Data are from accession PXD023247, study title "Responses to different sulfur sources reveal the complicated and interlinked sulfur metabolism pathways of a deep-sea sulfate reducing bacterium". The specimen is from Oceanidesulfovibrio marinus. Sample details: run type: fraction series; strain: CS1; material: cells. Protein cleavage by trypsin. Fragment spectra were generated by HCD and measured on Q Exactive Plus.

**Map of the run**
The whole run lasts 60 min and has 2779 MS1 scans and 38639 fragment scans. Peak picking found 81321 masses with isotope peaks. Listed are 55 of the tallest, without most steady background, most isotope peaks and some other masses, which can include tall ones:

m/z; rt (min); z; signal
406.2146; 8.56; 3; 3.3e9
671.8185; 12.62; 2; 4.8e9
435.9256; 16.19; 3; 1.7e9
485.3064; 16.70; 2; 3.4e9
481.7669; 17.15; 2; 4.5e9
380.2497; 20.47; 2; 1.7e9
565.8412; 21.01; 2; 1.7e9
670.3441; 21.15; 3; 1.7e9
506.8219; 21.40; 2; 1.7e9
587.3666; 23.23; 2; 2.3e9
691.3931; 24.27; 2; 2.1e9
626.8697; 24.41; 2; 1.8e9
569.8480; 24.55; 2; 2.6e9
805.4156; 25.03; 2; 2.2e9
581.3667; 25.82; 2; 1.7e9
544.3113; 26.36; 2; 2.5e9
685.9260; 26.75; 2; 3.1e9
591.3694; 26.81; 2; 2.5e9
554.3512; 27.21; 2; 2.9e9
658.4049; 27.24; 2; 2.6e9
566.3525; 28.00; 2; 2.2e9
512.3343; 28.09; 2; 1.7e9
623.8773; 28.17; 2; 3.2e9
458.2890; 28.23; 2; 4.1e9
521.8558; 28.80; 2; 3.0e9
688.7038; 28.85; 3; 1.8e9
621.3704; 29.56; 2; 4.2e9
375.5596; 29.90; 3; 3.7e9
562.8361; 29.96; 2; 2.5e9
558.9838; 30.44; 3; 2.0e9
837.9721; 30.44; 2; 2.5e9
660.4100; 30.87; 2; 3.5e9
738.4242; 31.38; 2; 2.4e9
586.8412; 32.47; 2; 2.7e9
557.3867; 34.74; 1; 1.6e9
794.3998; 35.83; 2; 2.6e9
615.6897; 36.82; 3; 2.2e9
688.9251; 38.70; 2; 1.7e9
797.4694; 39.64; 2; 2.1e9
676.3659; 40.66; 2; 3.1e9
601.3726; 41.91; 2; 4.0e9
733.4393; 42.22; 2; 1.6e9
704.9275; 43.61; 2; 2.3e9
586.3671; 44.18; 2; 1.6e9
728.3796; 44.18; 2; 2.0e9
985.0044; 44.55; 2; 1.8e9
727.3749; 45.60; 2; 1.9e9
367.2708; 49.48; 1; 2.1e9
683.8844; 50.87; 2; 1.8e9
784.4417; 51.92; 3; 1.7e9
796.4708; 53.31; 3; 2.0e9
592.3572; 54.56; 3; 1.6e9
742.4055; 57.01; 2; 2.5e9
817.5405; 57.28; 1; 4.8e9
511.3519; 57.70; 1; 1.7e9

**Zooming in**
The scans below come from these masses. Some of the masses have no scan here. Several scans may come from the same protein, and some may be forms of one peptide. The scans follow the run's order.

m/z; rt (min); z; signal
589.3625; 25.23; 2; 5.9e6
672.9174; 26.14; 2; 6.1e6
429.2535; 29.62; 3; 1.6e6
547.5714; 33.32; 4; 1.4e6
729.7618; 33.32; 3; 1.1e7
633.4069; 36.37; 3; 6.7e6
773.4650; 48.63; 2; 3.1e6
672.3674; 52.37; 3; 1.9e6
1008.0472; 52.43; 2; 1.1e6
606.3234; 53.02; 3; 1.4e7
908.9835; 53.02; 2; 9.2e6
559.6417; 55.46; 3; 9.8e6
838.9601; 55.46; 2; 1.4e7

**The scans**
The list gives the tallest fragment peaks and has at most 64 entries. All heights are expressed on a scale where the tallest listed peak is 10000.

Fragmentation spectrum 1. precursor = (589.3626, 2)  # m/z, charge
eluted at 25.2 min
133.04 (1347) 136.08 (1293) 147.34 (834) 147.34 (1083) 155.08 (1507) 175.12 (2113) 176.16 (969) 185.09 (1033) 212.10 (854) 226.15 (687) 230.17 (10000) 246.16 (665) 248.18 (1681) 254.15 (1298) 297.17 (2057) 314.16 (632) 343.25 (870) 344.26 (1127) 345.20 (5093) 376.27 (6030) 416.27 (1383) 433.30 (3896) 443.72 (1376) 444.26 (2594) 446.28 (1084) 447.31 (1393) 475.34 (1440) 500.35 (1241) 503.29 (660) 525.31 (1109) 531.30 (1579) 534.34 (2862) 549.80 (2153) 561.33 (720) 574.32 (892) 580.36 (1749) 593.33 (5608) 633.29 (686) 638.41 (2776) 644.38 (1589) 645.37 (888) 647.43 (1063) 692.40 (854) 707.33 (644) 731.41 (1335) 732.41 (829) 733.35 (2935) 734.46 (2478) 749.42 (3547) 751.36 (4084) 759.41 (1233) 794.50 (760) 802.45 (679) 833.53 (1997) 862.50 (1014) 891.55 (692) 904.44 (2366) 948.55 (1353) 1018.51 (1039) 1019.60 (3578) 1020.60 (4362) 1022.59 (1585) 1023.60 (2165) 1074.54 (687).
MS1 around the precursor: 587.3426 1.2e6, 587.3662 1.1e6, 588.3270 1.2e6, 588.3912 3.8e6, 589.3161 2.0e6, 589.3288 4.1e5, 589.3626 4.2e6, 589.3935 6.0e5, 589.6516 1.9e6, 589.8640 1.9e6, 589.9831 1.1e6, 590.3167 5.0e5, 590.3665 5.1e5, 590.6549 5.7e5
What each peak is: 376.27 is y1 +K(tmt); 447.31 is y2 +A; 534.34 is y3 +S; 647.43 is y4 +L; 734.46 is y5 +S; 833.53 is y6 +V; 345.20 is b1 +(tmt)-D; 444.26 is b2 +V; 531.30 is b3 +S; 644.38 is b4 +L; 731.41 is b5 +S; 802.45 is b6 +A; 416.27 is a2; 580.36 is p-H2O++; 230.17 is cleaved tag
Match: (tmt)-DVSLSAK(tmt)
Estimated confidence: 99%
Alternatives: none

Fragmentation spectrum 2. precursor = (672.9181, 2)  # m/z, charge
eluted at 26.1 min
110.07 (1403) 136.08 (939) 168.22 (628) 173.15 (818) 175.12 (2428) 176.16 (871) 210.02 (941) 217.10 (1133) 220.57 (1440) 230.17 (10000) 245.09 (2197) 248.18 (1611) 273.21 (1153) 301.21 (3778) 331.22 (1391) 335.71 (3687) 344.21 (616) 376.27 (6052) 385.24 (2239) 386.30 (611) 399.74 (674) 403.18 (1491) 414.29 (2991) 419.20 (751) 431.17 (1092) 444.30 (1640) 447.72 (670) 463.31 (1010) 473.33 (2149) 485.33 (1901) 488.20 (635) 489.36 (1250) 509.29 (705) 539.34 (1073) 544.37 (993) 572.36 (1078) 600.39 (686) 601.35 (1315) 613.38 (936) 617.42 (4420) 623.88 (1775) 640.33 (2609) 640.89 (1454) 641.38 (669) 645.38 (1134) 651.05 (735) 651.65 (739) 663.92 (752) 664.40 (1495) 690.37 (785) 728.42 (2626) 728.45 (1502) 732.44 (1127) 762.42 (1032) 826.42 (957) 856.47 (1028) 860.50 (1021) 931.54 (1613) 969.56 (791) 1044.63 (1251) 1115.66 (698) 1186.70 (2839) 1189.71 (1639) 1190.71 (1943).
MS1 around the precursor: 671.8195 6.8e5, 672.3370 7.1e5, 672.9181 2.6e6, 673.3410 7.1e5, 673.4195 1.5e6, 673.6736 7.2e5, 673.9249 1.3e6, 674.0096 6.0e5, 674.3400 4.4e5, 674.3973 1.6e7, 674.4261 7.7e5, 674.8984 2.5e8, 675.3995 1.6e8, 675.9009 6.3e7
What each peak is: 376.27 is y1 +K(tmt); 489.36 is y2 +L; 617.42 is y3 +Q; 732.44 is y4 +D; 860.50 is y5 +Q; 931.54 is y6 +A; 1044.63 is y7 +L; 301.21 is b1 +(tmt)-A; 414.29 is b2 +L; 485.33 is b3 +A; 613.38 is b4 +Q; 728.42 is b5 +D; 856.47 is b6 +Q; 969.56 is b7 +L; 600.39 is y3-NH3; 273.21 is a1; 386.30 is a2; 664.40 is p-NH3++; 230.17 is cleaved tag
Match: (tmt)-ALAQDQLK(tmt)
Estimated confidence: 99%
Alternatives: none

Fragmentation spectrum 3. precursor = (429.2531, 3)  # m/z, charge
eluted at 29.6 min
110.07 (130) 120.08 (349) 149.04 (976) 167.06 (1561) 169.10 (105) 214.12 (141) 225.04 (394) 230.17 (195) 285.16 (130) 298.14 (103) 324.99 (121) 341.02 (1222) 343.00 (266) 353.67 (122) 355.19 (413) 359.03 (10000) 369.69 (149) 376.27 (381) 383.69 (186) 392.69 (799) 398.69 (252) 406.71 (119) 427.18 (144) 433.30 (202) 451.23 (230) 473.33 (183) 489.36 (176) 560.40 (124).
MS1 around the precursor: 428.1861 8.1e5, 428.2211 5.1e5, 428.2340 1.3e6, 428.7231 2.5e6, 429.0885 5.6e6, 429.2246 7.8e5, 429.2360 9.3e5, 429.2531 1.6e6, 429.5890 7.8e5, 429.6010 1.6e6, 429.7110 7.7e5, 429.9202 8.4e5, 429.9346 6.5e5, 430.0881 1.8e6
What each peak is: 376.27 is y1 +K(tmt); 489.36 is y2 +L; 560.40 is y3 +A; 451.23 is b4; 110.07 is imm. H; 120.08 is imm. F; 230.17 is cleaved tag
Match: HEAIFQALK(tmt)
Estimated confidence: 60%
Alternatives: none

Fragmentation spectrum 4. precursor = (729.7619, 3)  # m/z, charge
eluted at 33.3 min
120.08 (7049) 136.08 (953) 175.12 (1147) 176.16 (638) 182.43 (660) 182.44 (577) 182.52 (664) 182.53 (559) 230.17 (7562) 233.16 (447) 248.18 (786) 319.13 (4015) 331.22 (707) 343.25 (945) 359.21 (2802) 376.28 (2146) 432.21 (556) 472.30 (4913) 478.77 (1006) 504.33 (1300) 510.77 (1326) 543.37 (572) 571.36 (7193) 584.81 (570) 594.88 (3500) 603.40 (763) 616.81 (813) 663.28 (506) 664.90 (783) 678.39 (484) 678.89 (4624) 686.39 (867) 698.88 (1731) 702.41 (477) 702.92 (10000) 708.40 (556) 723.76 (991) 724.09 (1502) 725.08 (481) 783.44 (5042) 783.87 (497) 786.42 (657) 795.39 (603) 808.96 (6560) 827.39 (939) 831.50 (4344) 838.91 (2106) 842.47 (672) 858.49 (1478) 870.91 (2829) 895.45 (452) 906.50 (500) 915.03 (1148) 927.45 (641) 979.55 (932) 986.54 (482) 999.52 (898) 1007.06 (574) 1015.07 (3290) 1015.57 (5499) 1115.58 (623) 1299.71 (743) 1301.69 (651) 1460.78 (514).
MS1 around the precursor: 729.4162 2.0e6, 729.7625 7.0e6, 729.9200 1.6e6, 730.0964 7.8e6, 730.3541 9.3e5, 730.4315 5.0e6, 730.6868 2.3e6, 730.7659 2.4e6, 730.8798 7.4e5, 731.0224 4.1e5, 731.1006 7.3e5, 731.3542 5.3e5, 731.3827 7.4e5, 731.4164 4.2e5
What each peak is: 376.28 is y1 +K(tmt); 504.33 is y2 +Q; 603.40 is y3 +V; 831.50 is y5 +PM; 594.88 is y6++ +K(tmt); 702.92 is y8++ +SE; 808.96 is y10++ +PD; 858.49 is y11++ +V; 915.03 is y12++ +L; 359.21 is b1 +(tmt)-E; 472.30 is b2 +L; 571.36 is b3 +V; 783.44 is b5 +PD; 999.52 is b7 +SE; 678.89 is b8++ +K(tmt); 842.47 is b11++ +PMV; 906.50 is b12++ +Q; 331.22 is a1; 543.37 is a3; 723.76 is p-H2O+++; 786.42 is internal PDSEK(tmt); 230.17 is cleaved tag; 724.09 is p-H2O+++ iso1
Match: (tmt)-ELVPDSEK(tmt)PMVQK(tmt)
Estimated confidence: 99%
Alternatives: none

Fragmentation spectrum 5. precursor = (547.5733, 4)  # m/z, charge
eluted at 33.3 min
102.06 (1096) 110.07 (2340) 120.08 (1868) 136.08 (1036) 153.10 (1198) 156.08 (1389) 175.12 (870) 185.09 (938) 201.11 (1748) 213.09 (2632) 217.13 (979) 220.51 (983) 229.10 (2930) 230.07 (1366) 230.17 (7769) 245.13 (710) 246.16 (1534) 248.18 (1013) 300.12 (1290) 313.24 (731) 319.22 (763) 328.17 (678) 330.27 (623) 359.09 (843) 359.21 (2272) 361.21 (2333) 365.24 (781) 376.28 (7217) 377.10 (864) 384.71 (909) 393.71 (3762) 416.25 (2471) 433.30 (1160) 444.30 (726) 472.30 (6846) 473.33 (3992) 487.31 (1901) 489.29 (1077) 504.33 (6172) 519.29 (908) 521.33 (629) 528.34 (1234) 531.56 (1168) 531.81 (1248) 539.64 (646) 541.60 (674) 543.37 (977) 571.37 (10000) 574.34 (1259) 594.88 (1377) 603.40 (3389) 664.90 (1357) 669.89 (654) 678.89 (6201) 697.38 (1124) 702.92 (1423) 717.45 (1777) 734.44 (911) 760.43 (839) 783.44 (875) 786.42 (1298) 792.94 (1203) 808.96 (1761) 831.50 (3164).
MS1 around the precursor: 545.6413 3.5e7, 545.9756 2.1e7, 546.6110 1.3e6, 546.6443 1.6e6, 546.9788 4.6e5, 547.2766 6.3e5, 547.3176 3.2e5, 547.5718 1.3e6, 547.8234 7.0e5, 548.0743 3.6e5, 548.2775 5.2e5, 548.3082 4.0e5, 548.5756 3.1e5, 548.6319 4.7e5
Same neutral mass as scan 4, at another charge and at about the same time. Shared peaks include that scan's b8++, y1, y2, y3, y5, y6++, y8++ and y10++.
What each peak is: 376.28 is y1 +K(tmt); 504.33 is y2 +Q; 603.40 is y3 +V; 734.44 is y4 +M; 831.50 is y5 +P; 416.25 is y5++; 594.88 is y6++ +K(tmt); 702.92 is y8++ +SE; 760.43 is y9++ +D; 808.96 is y10++ +P; 539.64 is y10+++; 359.21 is b1 +(tmt)-E; 472.30 is b2 +L; 571.37 is b3 +V; 783.44 is b5 +PD; 678.89 is b8++ +SEK(tmt); 792.94 is b10++ +PM; 487.31 is y2-NH3; 444.30 is a2; 543.37 is a3; 185.09 is internal PD-CO; 201.11 is internal PM-CO; 213.09 is internal PD; 229.10 is internal PM; 300.12 is internal PDS; 328.17 is internal PMV; 574.34 is internal SEK(tmt); 786.42 is internal PDSEK(tmt); 102.06 is imm. E; 230.17 is cleaved tag
Match: (tmt)-ELVPDSEK(tmt)PMVQK(tmt)
Estimated confidence: 99%
Alternatives: none

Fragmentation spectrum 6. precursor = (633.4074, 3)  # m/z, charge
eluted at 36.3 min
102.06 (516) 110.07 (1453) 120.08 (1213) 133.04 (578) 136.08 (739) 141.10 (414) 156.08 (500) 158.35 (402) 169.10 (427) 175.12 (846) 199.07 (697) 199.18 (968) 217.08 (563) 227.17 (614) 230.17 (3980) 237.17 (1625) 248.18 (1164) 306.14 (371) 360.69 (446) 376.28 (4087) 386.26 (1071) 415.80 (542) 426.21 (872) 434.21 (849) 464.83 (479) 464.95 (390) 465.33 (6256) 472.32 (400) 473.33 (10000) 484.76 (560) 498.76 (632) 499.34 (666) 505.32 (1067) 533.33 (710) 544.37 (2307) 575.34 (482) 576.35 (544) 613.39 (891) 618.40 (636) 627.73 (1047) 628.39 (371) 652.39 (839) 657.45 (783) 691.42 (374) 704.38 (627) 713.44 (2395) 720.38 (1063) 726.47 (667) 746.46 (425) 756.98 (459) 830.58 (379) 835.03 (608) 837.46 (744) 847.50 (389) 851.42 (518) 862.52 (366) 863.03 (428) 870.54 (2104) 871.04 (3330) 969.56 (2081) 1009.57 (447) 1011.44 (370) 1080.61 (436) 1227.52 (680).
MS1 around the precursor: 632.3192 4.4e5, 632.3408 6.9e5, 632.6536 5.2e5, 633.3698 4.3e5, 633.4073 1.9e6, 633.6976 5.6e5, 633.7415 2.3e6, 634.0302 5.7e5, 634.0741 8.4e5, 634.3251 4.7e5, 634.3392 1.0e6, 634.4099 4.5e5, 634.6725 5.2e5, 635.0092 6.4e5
What each peak is: 376.28 is y1 +K(tmt); 473.33 is y2 +P; 237.17 is y2++; 830.58 is y3 +K(tmt); 415.80 is y3++; 465.33 is y4++ +V; 756.98 is y9++; 386.26 is b2 +(tmt)-GV; 499.34 is b3 +I; 613.39 is b4 +N; 726.47 is b5 +I; 969.56 is b7 +QD; 713.44 is b9++ +VK(tmt); 627.73 is p-NH3+++; 230.17 is cleaved tag
Match: (tmt)-GVINIQDVK(tmt)PK(tmt)
Estimated confidence: 99%
Alternatives: none

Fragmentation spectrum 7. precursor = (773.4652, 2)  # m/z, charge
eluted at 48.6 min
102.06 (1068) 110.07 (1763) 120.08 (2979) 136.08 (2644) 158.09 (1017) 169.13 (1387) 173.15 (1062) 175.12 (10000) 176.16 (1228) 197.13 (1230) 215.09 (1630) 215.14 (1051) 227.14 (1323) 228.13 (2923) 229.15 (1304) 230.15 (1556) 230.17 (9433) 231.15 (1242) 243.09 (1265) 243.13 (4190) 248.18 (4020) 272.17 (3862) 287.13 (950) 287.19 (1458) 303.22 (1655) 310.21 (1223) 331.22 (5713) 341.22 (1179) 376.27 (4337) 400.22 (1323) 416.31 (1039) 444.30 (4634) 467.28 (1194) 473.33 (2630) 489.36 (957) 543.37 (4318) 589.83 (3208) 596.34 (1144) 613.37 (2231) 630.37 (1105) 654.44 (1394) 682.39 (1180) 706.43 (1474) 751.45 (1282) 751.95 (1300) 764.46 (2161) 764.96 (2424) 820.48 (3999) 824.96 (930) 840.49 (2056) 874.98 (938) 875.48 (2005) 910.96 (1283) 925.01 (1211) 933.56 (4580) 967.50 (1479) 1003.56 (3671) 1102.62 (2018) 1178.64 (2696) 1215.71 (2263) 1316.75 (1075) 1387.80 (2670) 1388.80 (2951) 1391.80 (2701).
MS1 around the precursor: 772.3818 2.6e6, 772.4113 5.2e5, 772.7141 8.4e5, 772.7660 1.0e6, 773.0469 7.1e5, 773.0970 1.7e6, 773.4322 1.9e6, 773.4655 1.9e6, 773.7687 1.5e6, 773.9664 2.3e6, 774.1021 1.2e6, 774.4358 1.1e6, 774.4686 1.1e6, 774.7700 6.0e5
What each peak is: 175.12 is y1 +R; 613.37 is y5; 840.49 is y7 +NL; 1003.56 is y8 +Y; 1102.62 is y9 +V; 1215.71 is y10 +L; 331.22 is b1 +(tmt)-T; 444.30 is b2 +L; 543.37 is b3 +V; 706.43 is b4 +Y; 820.48 is b5 +N; 933.56 is b6 +L; 158.09 is y1-NH3; 287.13 is y2-NH3; 400.22 is y3-NH3; 596.34 is y5-NH3; 303.22 is a1; 416.31 is a2; 764.46 is p-H2O++; 169.13 is internal PV-CO; 197.13 is internal PV; 215.14 is internal LE-CO; 228.13 is internal NL; 243.13 is internal LE; 310.21 is internal LPV; 102.06 is imm. E; 136.08 is imm. Y; 230.17 is cleaved tag; 764.96 is p-H2O++ iso1
Match: (tmt)-TLVYNLPVLER
Estimated confidence: 99%
Alternatives: none

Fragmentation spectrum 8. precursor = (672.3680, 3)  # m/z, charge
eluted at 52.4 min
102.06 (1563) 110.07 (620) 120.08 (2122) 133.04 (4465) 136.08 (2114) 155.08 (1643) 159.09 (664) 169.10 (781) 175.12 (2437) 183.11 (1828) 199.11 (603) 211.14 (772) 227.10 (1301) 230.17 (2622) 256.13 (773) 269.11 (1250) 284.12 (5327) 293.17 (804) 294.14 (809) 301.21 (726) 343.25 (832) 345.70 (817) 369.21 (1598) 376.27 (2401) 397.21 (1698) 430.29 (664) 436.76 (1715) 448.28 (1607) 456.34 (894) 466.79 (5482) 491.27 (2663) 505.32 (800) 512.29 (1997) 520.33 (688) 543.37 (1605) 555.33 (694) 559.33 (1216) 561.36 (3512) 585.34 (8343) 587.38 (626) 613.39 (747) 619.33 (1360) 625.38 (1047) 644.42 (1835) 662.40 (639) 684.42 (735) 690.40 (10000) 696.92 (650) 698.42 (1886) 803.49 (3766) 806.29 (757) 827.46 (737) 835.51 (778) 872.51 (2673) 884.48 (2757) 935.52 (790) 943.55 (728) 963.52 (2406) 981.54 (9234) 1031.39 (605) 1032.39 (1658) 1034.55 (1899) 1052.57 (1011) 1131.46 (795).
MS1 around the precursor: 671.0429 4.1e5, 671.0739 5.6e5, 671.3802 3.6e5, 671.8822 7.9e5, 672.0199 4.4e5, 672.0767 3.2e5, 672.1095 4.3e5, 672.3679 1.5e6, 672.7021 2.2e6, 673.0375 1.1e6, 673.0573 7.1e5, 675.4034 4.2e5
What each peak is: 175.12 is y1 +R; 585.34 is y5; 293.17 is y5++; 698.42 is y6 +I; 827.46 is y7 +E; 884.48 is y8 +G; 981.54 is y9 +P; 491.27 is y9++; 1052.57 is y10 +A; 301.21 is b1 +(tmt)-A; 448.28 is b2 +F; 561.36 is b3 +L; 690.40 is b4 +E; 803.49 is b5 +L; 963.52 is b6 +C(cam); 1034.55 is b7 +A; 662.40 is a4; 935.52 is a6; 155.08 is internal PG; 169.10 is internal AP; 211.14 is internal IP; 284.12 is internal PGE; 397.21 is internal PGEI; 102.06 is imm. E; 120.08 is imm. F; 133.04 is imm. C(cam); 230.17 is cleaved tag
Match: (tmt)-AFLELC(cam)APGEIPAIER
Estimated confidence: 99%
Alternatives: none

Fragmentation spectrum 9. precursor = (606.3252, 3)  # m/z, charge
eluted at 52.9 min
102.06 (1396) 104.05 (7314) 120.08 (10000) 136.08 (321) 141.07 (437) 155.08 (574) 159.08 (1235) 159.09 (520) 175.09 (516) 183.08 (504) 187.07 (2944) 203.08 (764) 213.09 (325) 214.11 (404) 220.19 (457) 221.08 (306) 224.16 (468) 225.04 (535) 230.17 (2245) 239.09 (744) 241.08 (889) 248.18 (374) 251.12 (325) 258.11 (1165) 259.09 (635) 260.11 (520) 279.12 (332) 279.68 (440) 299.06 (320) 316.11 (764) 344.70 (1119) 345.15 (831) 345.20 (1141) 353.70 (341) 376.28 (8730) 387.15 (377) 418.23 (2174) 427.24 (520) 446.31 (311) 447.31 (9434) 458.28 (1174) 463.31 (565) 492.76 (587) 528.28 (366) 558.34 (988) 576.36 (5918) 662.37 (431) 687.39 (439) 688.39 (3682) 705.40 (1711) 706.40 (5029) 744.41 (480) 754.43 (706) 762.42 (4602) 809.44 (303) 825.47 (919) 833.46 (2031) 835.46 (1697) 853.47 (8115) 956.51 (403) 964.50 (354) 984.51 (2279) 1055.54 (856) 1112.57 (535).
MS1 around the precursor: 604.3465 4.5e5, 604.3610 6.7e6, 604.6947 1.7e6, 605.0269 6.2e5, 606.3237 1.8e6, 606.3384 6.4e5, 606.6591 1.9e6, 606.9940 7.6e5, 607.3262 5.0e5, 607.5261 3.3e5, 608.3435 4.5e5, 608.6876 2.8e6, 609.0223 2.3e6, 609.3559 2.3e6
What each peak is: 376.28 is y1 +K(tmt); 447.31 is y2 +A; 224.16 is y2++; 576.36 is y3 +E; 705.40 is y4 +E; 762.42 is y5 +G; 833.46 is y6 +A; 964.50 is y7 +M; 345.20 is b1 +(tmt)-D; 458.28 is b2 +L; 706.40 is b4 +FT; 853.47 is b5 +F; 984.51 is b6 +M; 1055.54 is b7 +A; 1112.57 is b8 +G; 558.34 is y3-H2O; 279.68 is y3-H2O++; 687.39 is y4-H2O; 744.41 is y5-H2O; 688.39 is b4-H2O; 835.46 is b5-H2O; 825.47 is a5; 956.51 is a6; 159.08 is internal GE-CO; 175.09 is internal MA-CO; 187.07 is internal GE; 203.08 is internal MA; 241.08 is internal EE-H2O; 251.12 is internal FM-CO; 258.11 is internal AGE; 259.09 is internal EE; 260.11 is internal MAG; 279.12 is internal FM; 316.11 is internal GEE; 387.15 is internal AGEE; 102.06 is imm. E; 104.05 is imm. M; 120.08 is imm. F; 230.17 is cleaved tag
Match: (tmt)-DLFTFMAGEEAK(tmt)
Estimated confidence: 99%
Alternatives: none

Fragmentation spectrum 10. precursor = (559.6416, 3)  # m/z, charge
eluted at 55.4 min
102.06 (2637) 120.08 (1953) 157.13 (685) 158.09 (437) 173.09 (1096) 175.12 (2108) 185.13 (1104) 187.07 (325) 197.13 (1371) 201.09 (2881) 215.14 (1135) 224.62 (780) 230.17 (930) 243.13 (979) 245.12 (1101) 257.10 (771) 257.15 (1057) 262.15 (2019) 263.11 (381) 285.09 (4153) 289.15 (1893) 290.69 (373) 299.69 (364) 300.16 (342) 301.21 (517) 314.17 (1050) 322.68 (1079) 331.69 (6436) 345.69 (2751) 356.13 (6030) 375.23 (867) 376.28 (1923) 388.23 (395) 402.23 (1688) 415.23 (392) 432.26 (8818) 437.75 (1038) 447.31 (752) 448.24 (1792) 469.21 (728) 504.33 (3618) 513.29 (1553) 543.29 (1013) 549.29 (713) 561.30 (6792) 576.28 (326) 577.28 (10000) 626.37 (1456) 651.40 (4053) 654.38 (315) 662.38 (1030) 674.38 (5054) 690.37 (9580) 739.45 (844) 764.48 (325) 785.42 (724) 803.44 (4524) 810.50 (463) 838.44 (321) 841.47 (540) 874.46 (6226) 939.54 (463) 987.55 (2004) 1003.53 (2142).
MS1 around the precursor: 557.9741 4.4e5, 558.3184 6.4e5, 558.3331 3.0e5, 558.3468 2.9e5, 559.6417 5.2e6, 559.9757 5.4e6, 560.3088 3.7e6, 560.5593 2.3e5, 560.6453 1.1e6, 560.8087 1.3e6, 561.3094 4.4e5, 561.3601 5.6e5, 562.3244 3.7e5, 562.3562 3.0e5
What each peak is: 175.12 is y1 +R; 262.15 is y2 +S; 375.23 is y3 +L; 432.26 is y4 +G; 561.30 is y5 +E; 674.38 is y6 +L; 874.46 is y8 +AE; 987.55 is y9 +I; 301.21 is b1 +(tmt)-A; 448.24 is b2 +M(ox); 577.28 is b3 +E; 690.37 is b4 +I; 1003.53 is b7 +IAE; 158.09 is y1-NH3; 245.12 is y2-NH3; 415.23 is y4-NH3; 543.29 is y5-H2O; 785.42 is y7-H2O; 513.29 is b3-CH4SO; 626.37 is b4-CH4SO; 739.45 is b5-CH4SO; 810.50 is b6-CH4SO; 939.54 is b7-CH4SO; 549.29 is a3; 662.38 is a4; 157.13 is internal IA-CO; 173.09 is internal AE-CO; 185.13 is internal IA; 187.07 is internal EG; 201.09 is internal AE; 215.14 is internal EI-CO; 243.13 is internal EI; 300.16 is internal LEG; 314.17 is internal IAE; 102.06 is imm. E; 230.17 is cleaved tag
Match: (tmt)-AM(ox)EIIAELEGLSR
Estimated confidence: 99%
Alternatives: none

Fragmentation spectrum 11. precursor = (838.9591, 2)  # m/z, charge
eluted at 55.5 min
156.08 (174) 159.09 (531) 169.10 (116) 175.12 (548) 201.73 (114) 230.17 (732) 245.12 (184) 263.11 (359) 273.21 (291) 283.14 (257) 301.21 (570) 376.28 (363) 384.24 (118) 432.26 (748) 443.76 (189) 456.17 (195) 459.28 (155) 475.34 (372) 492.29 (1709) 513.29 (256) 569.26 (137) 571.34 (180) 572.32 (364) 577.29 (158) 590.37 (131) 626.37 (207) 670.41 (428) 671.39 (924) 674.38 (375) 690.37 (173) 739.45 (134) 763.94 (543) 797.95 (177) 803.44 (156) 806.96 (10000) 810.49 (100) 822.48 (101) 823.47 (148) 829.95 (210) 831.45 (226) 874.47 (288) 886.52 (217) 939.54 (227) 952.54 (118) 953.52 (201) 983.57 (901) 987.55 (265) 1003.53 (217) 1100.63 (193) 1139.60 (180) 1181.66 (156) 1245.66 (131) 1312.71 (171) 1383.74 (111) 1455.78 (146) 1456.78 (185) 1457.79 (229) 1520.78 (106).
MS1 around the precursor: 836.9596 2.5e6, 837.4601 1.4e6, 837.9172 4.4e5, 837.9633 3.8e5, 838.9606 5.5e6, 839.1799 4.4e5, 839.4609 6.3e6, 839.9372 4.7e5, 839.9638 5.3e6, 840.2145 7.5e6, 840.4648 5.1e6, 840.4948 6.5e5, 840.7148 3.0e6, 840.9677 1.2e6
The same neutral mass as scan 10, in a different charge state and at about the same time. The peaks in common include that scan's b3, b4, b7, y1, y4, y6, y8 and y9.
What each peak is: 175.12 is y1 +R; 432.26 is y4 +GLS; 674.38 is y6 +LE; 874.47 is y8 +AE; 987.55 is y9 +I; 1100.63 is y10 +I; 301.21 is b1 +(tmt)-A; 577.29 is b3 +M(ox)E; 690.37 is b4 +I; 1003.53 is b7 +IAE; 1245.66 is b9 +LE; 245.12 is y2-NH3; 1312.71 is y12-CH4SO; 384.24 is b2-CH4SO; 513.29 is b3-CH4SO; 626.37 is b4-CH4SO; 739.45 is b5-CH4SO; 810.49 is b6-CH4SO; 939.54 is b7-CH4SO; 1181.66 is b9-CH4SO; 273.21 is a1; 806.96 is p-CH4SO++; 829.95 is p-H2O++; 230.17 is cleaved tag
Match: (tmt)-AM(ox)EIIAELEGLSR
Estimated confidence: 99%
Alternatives: none

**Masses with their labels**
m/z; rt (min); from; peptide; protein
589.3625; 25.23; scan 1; (tmt)-DVSLSAK(tmt); HDOD domain-containing protein (A0ABX6NGG7)
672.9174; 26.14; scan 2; (tmt)-ALAQDQLK(tmt); DEAD/DEAH box helicase (A0ABX6NMK5)
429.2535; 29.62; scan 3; HEAIFQALK(tmt) (uncertain); Rubrerythrin (A0ABX6NIU7), if the peptide is right
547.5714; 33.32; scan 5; (tmt)-ELVPDSEK(tmt)PMVQK(tmt); Rubrerythrin (A0ABX6NIU7)
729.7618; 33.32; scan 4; (tmt)-ELVPDSEK(tmt)PMVQK(tmt); Rubrerythrin (A0ABX6NIU7)
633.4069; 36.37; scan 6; (tmt)-GVINIQDVK(tmt)PK(tmt); HDOD domain-containing protein (A0ABX6NGG7)
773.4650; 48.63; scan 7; (tmt)-TLVYNLPVLER; DEAD/DEAH box helicase (A0ABX6NMK5)
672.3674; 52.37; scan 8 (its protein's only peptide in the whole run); (tmt)-AFLELC(cam)APGEIPAIER; FdhD protein (A0ABX6NIN5) (rests on one peptide)
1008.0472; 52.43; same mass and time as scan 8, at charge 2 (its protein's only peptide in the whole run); (tmt)-AFLELC(cam)APGEIPAIER; FdhD protein (A0ABX6NIN5) (rests on one peptide)
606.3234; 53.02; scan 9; (tmt)-DLFTFMAGEEAK(tmt); Rubrerythrin (A0ABX6NIU7)
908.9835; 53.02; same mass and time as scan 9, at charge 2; (tmt)-DLFTFMAGEEAK(tmt); Rubrerythrin (A0ABX6NIU7)
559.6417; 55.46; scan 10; (tmt)-AM(ox)EIIAELEGLSR; Anthranilate synthase component I family protein (A0A6P1ZKA9)
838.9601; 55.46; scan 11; (tmt)-AM(ox)EIIAELEGLSR; Anthranilate synthase component I family protein (A0A6P1ZKA9)

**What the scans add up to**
- Scans 1 and 6: 2 peptides of HDOD domain-containing protein (E8L03_10705, A0ABX6NGG7). These scans cover residues 2-12 and 183-189 of its 423 residues.
- Scans 2 and 7: 2 peptides of DEAD/DEAH box helicase (E8L03_14150, A0ABX6NMK5). These scans cover residues 100-110 and 127-134 of its 977 residues.
- Scans 4, 5 and 9: 2 peptides of Rubrerythrin (E8L03_07160, A0ABX6NIU7). These scans cover residues 38-49 and 127-139 of its 157 residues. Scan 3 may belong here too.